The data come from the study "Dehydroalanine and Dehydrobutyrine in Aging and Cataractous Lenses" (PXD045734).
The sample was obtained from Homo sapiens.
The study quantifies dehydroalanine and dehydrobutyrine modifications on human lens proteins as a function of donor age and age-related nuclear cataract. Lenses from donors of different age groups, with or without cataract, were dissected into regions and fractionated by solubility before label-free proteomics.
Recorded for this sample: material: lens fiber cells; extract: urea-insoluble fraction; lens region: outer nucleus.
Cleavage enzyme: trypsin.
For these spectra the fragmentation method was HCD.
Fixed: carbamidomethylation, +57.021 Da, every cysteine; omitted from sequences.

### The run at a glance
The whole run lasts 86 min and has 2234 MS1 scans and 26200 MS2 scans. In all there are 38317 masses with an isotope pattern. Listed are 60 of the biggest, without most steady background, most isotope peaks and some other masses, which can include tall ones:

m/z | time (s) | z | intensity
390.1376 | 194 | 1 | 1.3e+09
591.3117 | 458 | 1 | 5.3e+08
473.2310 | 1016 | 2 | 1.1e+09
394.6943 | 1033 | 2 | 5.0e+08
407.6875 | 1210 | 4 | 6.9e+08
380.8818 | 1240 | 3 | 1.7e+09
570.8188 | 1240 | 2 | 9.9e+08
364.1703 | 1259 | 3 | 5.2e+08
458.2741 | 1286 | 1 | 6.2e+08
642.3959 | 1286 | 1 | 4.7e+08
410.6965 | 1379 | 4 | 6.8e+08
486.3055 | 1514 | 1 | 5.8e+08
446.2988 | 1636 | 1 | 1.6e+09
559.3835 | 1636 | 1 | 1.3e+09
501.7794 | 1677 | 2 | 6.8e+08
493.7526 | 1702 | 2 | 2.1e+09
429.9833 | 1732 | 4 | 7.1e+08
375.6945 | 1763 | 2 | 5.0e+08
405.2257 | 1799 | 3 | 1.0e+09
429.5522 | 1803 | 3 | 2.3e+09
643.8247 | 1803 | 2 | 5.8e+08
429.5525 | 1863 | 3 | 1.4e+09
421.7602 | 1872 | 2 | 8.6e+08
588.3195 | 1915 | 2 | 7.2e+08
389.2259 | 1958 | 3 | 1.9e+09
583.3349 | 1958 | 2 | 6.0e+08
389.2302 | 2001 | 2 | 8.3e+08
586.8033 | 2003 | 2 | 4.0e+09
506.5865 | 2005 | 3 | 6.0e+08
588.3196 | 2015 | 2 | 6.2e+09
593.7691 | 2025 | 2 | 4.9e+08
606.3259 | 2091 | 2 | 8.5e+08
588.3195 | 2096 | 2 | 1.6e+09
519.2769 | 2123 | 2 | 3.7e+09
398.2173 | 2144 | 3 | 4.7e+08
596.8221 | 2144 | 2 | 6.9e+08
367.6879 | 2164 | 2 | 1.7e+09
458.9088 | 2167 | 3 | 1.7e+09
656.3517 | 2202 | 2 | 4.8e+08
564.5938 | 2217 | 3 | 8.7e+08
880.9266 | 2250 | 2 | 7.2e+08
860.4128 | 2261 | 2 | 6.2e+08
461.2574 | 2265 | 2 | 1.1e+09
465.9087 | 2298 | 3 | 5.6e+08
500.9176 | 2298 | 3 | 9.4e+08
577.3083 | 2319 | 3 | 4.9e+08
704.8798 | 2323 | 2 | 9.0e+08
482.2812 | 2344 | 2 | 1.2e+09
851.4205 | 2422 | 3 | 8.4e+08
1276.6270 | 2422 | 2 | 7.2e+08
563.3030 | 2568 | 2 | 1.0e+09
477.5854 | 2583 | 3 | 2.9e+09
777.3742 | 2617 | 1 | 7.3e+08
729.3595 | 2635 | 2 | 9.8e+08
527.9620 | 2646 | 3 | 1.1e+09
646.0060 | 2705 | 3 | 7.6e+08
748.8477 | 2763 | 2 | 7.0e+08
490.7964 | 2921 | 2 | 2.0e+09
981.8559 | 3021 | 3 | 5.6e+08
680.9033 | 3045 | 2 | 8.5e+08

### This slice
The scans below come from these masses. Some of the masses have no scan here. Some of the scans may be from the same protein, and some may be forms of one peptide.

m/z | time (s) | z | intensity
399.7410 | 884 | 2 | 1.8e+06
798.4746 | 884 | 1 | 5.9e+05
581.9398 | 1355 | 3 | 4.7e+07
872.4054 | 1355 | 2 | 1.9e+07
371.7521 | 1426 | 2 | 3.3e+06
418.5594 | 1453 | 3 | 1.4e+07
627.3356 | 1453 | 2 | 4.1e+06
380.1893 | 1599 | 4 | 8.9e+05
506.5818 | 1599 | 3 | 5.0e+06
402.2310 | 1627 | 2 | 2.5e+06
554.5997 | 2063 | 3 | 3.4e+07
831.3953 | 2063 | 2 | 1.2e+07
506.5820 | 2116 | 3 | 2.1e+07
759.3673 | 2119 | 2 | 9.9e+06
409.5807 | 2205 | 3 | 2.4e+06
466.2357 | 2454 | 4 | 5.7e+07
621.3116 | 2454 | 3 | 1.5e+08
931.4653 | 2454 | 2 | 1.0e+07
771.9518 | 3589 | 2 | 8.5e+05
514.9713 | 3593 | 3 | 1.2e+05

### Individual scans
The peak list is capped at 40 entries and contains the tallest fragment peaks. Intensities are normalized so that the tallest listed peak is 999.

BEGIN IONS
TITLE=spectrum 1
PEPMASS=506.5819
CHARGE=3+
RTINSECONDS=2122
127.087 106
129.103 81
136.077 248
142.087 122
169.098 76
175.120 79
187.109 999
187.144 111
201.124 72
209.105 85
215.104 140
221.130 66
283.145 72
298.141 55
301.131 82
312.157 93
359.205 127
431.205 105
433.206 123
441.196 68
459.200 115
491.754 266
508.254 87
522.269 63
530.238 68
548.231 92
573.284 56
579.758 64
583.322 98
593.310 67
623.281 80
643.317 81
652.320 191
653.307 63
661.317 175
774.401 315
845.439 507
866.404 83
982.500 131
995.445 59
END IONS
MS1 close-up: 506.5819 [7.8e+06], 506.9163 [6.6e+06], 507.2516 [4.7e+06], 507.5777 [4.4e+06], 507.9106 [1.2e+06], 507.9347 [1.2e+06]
Fragment annotation:
y3: 433.21
y4: 548.23
y5: 661.32
y6: 774.40
y7: 845.44
y8: 982.50
y8^2: 491.75
y9^2: 573.28
y11^2: 652.32
b2: 215.10
a2: 187.11
int. HA: 209.11
int. YH: 301.13
int. ASYH: 459.20
Y immonium: 136.08
Match: DVASYHALLDREE (confidence 0.99)
From: Phakinin (BFSP2, Q13515)

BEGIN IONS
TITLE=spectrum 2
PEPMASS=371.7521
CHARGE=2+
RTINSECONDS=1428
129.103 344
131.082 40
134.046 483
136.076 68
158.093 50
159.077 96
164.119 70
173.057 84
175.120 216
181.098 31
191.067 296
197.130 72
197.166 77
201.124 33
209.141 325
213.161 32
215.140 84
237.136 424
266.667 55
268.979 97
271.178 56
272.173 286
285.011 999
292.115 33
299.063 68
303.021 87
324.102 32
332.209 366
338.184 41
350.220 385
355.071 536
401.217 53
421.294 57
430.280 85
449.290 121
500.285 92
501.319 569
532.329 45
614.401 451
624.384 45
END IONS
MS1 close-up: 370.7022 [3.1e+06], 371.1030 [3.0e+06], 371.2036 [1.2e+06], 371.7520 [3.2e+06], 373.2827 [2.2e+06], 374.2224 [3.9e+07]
Fragment annotation:
y1: 175.12
y4: 430.28
y5: 501.32
y6: 614.40
y1-NH3: 158.09
y2-NH3: 271.18
Match: KLAAALR (confidence 0.98)
From: Phakinin (BFSP2, Q13515)

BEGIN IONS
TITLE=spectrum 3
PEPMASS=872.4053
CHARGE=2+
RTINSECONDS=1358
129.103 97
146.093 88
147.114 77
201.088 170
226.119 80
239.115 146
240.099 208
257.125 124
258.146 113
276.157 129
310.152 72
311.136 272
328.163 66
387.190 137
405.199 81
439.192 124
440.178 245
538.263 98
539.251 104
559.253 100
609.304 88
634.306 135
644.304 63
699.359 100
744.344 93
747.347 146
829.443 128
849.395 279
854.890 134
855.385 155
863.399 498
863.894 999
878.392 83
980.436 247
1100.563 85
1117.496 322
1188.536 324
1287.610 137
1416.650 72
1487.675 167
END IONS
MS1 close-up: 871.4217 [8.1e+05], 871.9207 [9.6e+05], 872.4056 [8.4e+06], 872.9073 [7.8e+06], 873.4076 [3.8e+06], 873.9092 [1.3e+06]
Fragment annotation:
y1: 147.11
y2: 276.16
y3: 405.20
y5: 634.31
y7: 849.40
y8: 980.44
y9: 1117.50
y9^2: 559.25
y10: 1188.54
y11: 1287.61
y11^2: 644.30
y12: 1416.65
y13: 1487.68
y13^2: 744.34
b2: 257.13
b3: 328.16
y1-H2O: 129.10
y2-H2O: 258.15
y3-H2O: 387.19
b2-H2O: 239.12
b2-NH3: 240.10
b3-H2O: 310.15
b3-NH3: 311.14
b4-H2O: 439.19
b4-NH3: 440.18
b5-H2O: 538.26
b5-NH3: 539.25
b6-H2O: 609.30
b7-NH3: 747.35
b8-NH3: 878.39
parent-H2O^2: 863.40
parent-NH3^2: 863.89
int. AE: 201.09
Match: QQAEVAHMSQTQEEK (confidence 0.99)
From: Phakinin (BFSP2, Q13515)

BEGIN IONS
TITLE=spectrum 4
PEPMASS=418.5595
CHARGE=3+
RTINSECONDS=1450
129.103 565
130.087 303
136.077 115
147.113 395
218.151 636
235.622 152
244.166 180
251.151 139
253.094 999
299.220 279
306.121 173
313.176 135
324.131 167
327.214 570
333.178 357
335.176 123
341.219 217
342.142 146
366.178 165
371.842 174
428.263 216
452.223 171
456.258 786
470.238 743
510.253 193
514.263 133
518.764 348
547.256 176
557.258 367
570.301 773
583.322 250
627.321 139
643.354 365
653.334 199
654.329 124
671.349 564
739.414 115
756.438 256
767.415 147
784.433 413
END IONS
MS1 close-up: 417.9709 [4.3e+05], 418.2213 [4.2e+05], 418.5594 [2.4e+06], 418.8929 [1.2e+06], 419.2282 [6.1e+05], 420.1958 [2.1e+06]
Fragment annotation:
y1: 147.11
y2: 218.15
y3: 333.18
y4: 470.24
y4^2: 235.62
y5: 583.32
b3: 327.21
b4: 456.26
b5: 570.30
b6: 671.35
b7: 784.43
b9^2: 518.76
y1-H2O: 129.10
y1-NH3: 130.09
y4-H2O: 452.22
b6-H2O: 653.33
b6-NH3: 654.33
b9-NH3^2: 510.25
a3: 299.22
a4: 428.26
a6: 643.35
a7: 756.44
int. LH: 251.15
int. HD: 253.09
int. HDA: 324.13
int. LHD: 366.18
Match: RGLENTLHDAK (confidence 0.99)
From: Phakinin (BFSP2, Q13515)

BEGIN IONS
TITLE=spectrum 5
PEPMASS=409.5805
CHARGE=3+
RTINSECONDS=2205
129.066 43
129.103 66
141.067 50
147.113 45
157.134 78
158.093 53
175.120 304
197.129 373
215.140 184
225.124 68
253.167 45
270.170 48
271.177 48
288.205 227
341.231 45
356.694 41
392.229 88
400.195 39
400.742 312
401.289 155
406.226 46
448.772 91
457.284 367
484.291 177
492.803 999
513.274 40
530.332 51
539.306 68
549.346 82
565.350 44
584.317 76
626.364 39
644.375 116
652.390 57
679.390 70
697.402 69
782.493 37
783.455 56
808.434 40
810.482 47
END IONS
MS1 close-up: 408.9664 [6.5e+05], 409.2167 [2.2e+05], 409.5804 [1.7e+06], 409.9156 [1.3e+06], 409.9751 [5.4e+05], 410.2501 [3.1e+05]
Fragment annotation:
y1: 175.12
y2: 288.21
y3: 401.29
y4: 530.33
y5: 644.38
y6^2: 400.74
y7^2: 457.28
y8^2: 492.80
y9^2: 549.35
b6: 697.40
y1-NH3: 158.09
y2-NH3: 271.18
y5-H2O: 626.36
y6-NH3: 783.46
y6-NH3^2: 392.23
y7-NH3^2: 448.77
y8-NH3^2: 484.29
b2-H2O: 225.12
b5-H2O: 565.35
b6-H2O: 679.39
b7-H2O: 808.43
a2: 215.14
int. ALR: 341.23
int. RNE: 400.20
Match: ELALRNELIR (confidence 0.99)
From: Spectrin beta chain, non-erythrocytic 1 (SPTBN1, Q01082) (or a close relative)

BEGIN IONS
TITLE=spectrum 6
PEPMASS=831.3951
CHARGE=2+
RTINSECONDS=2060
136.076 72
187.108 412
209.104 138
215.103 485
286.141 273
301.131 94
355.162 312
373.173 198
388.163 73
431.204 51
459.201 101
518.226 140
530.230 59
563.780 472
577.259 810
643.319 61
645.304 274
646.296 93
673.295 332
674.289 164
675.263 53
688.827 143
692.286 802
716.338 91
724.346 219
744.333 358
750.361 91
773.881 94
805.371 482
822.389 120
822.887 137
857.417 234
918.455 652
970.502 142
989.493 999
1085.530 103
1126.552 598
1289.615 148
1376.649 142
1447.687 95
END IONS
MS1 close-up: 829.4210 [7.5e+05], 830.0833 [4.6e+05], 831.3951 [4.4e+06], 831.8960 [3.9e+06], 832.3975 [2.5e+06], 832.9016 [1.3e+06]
Compared with scan 1, this peptide measures about 144.05 Da heavier. The peaks in common include scan 1's b2. Moved by the same mass: that scan's y3 to 577.26 (y5 here), y4 to 692.29 (y6 here), y5 to 805.37 (y7 here), y6 to 918.46 (y8 here), y7 to 989.49 (y9 here).
Fragment annotation:
y5: 577.26
y6: 692.29
y7: 805.37
y8: 918.46
y9: 989.49
y10: 1126.55
y10^2: 563.78
y11: 1289.62
y12: 1376.65
y12^2: 688.83
y13: 1447.69
y13^2: 724.35
y14^2: 773.88
b2: 215.10
b3: 286.14
b4: 373.17
b6: 673.30
b7: 744.33
b8: 857.42
b9: 970.50
b10: 1085.53
b13^2: 750.36
y6-NH3: 675.26
b4-H2O: 355.16
b5-H2O: 518.23
a2: 187.11
a6: 645.30
a7: 716.34
parent-H2O^2: 822.39
parent-NH3^2: 822.89
int. HA: 209.10
int. YH: 301.13
int. SYH: 388.16
int. ASYH: 459.20
Y immonium: 136.08
Match: DVASYHALLDREESG (confidence 0.99)
From: Phakinin (BFSP2, Q13515)

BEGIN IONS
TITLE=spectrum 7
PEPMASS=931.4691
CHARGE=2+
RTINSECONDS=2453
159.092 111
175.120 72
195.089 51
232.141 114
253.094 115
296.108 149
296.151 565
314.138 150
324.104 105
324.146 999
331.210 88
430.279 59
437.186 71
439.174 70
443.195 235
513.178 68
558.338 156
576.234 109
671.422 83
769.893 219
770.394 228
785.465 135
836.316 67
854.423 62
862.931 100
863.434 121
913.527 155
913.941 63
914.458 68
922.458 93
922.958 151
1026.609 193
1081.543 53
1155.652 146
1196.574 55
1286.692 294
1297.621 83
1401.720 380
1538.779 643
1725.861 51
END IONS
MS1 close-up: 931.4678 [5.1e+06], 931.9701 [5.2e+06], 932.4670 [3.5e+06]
Fragment annotation:
y1: 175.12
y2: 232.14
y3: 331.21
y4: 430.28
y6: 558.34
y7: 671.42
y8: 785.47
y9: 913.53
y10: 1026.61
y11: 1155.65
y12: 1286.69
y13: 1401.72
y14: 1538.78
y14^2: 769.89
y15^2: 862.93
b2: 324.15
b4: 576.23
b6: 836.32
y15-NH3^2: 854.42
b3-H2O: 443.20
a2: 296.15
parent-H2O^2: 922.46
parent-NH3^2: 922.96
int. HD: 253.09
int. WHD: 439.17
int. HDME: 513.18
W immonium: 159.09
y14^2 13C: 770.39
y15^2 13C: 863.43
Match: HWHDMELQNLGAVVGR (confidence 0.90)
From: Phakinin (BFSP2, Q13515)

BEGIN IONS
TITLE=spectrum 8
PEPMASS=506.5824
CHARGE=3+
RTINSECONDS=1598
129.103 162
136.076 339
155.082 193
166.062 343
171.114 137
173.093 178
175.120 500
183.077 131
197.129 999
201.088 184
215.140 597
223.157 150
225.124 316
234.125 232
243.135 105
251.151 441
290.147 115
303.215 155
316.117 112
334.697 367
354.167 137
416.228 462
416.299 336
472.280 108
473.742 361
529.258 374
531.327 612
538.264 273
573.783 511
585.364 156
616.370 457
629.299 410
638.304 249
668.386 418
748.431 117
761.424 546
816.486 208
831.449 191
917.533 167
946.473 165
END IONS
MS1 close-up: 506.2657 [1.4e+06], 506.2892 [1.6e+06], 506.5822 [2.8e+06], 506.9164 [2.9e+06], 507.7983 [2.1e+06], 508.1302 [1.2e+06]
Fragment annotation:
y1: 175.12
y2: 303.22
y3: 416.30
y4: 531.33
y5: 668.39
y5^2: 334.70
y6: 831.45
y6^2: 416.23
y7: 946.47
y7^2: 473.74
y8^2: 538.26
y9^2: 573.78
y10^2: 638.30
b2: 243.14
y8-H2O^2: 529.26
y10-H2O^2: 629.30
b2-H2O: 225.12
b3-H2O: 354.17
a2: 215.14
int. EA-CO: 173.09
int. EA-H2O: 183.08
int. EA: 201.09
int. AEN[Deamidated]: 316.12
Y immonium: 136.08
Match: ELEAEN[Deamidated]YHDIKR (confidence 0.99)
From: Spectrin beta chain, non-erythrocytic 1 (SPTBN1, Q01082)

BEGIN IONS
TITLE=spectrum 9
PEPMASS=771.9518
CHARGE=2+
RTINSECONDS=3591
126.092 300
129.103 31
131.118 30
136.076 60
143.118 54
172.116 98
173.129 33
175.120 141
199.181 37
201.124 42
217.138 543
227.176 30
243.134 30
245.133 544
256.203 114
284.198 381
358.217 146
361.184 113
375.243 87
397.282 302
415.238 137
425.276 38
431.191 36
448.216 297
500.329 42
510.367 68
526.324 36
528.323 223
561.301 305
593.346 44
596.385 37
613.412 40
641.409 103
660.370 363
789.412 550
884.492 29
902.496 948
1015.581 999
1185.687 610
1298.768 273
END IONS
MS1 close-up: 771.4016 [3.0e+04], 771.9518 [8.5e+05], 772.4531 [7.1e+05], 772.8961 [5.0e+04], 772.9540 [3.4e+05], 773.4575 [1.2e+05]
Fragment annotation:
y1: 175.12
y3: 361.18
y4: 448.22
y5: 561.30
y6: 660.37
y7: 789.41
y8: 902.50
y9: 1015.58
y10: 1185.69
y10^2: 593.35
y11: 1298.77
b2: 245.13
b3: 358.22
b4: 528.32
b5: 641.41
y4-NH3: 431.19
y8-H2O: 884.49
a2: 217.14
a4: 500.33
a5: 613.41
int. LS-CO: 173.13
int. LI-CO: 199.18
int. LS: 201.12
int. LI: 227.18
int. LE: 243.13
int. IK[Acetyl]-CO: 256.20
int. IK[Acetyl]: 284.20
int. LIK[Acetyl]: 397.28
int. LIK[Acetyl]L: 510.37
int. K[Acetyl]LLE: 526.32
K(ac)-NH3 immonium: 126.09
K(ac) immonium: 143.12
Match: MLIK[Acetyl]LLEVLSGER (confidence 0.90)
From: Spectrin beta chain, non-erythrocytic 1 (SPTBN1, Q01082)

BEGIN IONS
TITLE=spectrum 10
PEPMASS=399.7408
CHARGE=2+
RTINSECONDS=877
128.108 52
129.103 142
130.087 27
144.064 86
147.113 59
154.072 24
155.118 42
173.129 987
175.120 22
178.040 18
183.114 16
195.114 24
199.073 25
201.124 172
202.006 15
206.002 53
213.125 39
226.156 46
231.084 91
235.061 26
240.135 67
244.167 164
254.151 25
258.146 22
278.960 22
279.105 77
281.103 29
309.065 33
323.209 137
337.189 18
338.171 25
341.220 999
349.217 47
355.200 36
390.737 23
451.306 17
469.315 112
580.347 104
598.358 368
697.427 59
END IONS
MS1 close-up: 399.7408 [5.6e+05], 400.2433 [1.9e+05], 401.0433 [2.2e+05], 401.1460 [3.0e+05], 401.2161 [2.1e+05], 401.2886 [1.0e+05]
Fragment annotation:
y1: 147.11
y2: 244.17
y3: 341.22
y4: 469.32
y5: 598.36
y6: 697.43
y6^2: 349.22
b2: 201.12
y1-H2O: 129.10
y1-NH3: 130.09
y2-H2O: 226.16
y3-H2O: 323.21
y4-H2O: 451.31
y5-H2O: 580.35
b2-H2O: 183.11
a2: 173.13
parent-H2O^2: 390.74
int. PP: 195.11
int. EK-H2O: 240.14
int. EK: 258.15
int. EKP-H2O: 337.19
int. EKP: 355.20
Match: TVEKPPK (confidence 0.99)
From: Spectrin beta chain, non-erythrocytic 1 (SPTBN1, Q01082) (or a close relative)

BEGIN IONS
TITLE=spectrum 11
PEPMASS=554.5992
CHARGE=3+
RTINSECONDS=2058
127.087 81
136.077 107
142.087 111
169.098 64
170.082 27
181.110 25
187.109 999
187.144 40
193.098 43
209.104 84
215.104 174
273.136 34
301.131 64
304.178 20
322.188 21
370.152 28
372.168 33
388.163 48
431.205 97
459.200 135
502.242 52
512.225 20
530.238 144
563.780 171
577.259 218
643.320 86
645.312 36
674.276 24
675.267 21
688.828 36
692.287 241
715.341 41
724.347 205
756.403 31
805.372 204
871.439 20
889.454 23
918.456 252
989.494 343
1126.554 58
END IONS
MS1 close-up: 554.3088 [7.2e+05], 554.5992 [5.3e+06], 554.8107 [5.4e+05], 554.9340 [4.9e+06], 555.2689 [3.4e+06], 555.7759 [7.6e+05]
The same neutral mass as scan 6, at another charge and at about the same time. Recurring here: that scan's y6, y7, y8, y9, y10, y10^2, y12^2 and y13^2.
Fragment annotation:
y5: 577.26
y6: 692.29
y7: 805.37
y8: 918.46
y9: 989.49
y10: 1126.55
y10^2: 563.78
y11^2: 645.31
y12^2: 688.83
y13^2: 724.35
b2: 215.10
y6-H2O: 674.28
y6-NH3: 675.27
y13-H2O^2: 715.34
a2: 187.11
int. HA-CO: 181.11
int. HA: 209.10
int. YH-CO: 273.14
int. YH: 301.13
int. HAL: 322.19
int. SYH-H2O: 370.15
int. YHA: 372.17
int. SYH: 388.16
int. ASYH: 459.20
Y immonium: 136.08
Match: DVASYHALLDREESG (confidence 0.99)
From: Phakinin (BFSP2, Q13515)

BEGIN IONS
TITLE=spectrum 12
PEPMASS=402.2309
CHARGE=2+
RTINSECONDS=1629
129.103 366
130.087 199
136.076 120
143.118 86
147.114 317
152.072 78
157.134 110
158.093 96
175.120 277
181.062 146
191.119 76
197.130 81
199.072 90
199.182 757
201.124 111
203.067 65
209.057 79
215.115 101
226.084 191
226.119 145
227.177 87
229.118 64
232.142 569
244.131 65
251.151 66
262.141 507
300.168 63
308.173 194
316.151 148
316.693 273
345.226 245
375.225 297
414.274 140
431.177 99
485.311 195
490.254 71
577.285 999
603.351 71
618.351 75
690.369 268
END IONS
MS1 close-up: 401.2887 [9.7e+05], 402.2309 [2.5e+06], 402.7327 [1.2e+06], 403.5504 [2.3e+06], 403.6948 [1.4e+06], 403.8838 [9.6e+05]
Fragment annotation:
y1: 147.11
y2: 262.14
y3: 375.23
y4: 490.25
y5: 577.29
y6: 690.37
b2: 227.18
y1-H2O: 129.10
y1-NH3: 130.09
y2-H2O: 244.13
a2: 199.18
int. IS: 201.12
int. SD: 203.07
int. DI: 229.12
int. ISD: 316.15
int. SDIN[Deamidated]: 431.18
Match: LISDIN[Deamidated]K (confidence 0.99)
From: Spectrin beta chain, non-erythrocytic 1 (SPTBN1, Q01082) (or a close relative)

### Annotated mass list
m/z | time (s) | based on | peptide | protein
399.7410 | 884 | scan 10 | TVEKPPK | SPTBN1 (or a close relative)
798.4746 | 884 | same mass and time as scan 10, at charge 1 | TVEKPPK | SPTBN1 (or a close relative)
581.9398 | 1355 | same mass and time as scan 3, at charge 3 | QQAEVAHMSQTQEEK | BFSP2
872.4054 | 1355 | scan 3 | QQAEVAHMSQTQEEK | BFSP2
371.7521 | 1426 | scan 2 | KLAAALR | BFSP2
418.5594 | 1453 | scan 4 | RGLENTLHDAK | BFSP2
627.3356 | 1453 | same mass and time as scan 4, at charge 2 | RGLENTLHDAK | BFSP2
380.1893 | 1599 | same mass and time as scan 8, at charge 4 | ELEAEN[Deamidated]YHDIKR | SPTBN1
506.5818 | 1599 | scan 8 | ELEAEN[Deamidated]YHDIKR | SPTBN1
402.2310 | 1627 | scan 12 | LISDIN[Deamidated]K | SPTBN1 (or a close relative)
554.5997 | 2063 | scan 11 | DVASYHALLDREESG | BFSP2
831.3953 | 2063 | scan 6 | DVASYHALLDREESG | BFSP2
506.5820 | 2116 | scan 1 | DVASYHALLDREE | BFSP2
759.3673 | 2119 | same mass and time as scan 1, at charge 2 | DVASYHALLDREE | BFSP2
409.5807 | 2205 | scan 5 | ELALRNELIR | SPTBN1 (or a close relative)
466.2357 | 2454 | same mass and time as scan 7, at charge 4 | HWHDMELQNLGAVVGR | BFSP2
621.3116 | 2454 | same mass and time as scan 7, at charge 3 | HWHDMELQNLGAVVGR | BFSP2
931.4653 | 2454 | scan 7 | HWHDMELQNLGAVVGR | BFSP2
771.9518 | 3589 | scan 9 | MLIK[Acetyl]LLEVLSGER | SPTBN1
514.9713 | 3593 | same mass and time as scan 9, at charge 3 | MLIK[Acetyl]LLEVLSGER | SPTBN1

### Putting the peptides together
- Scans 1, 2, 3, 4, 6, 7 and 11: 6 peptides of Phakinin (BFSP2, Q13515). These scans cover residues 298-318, 343-369 and 401-415 of its 415 residues.
- Scans 5, 8, 9, 10 and 12: 5 peptides of Spectrin beta chain, non-erythrocytic 1 (SPTBN1, Q01082). These scans cover residues 87-99, 349-355, 388-394, 407-416 and 487-498 of its 2364 residues. 3 of the peptides could also come from a close relative.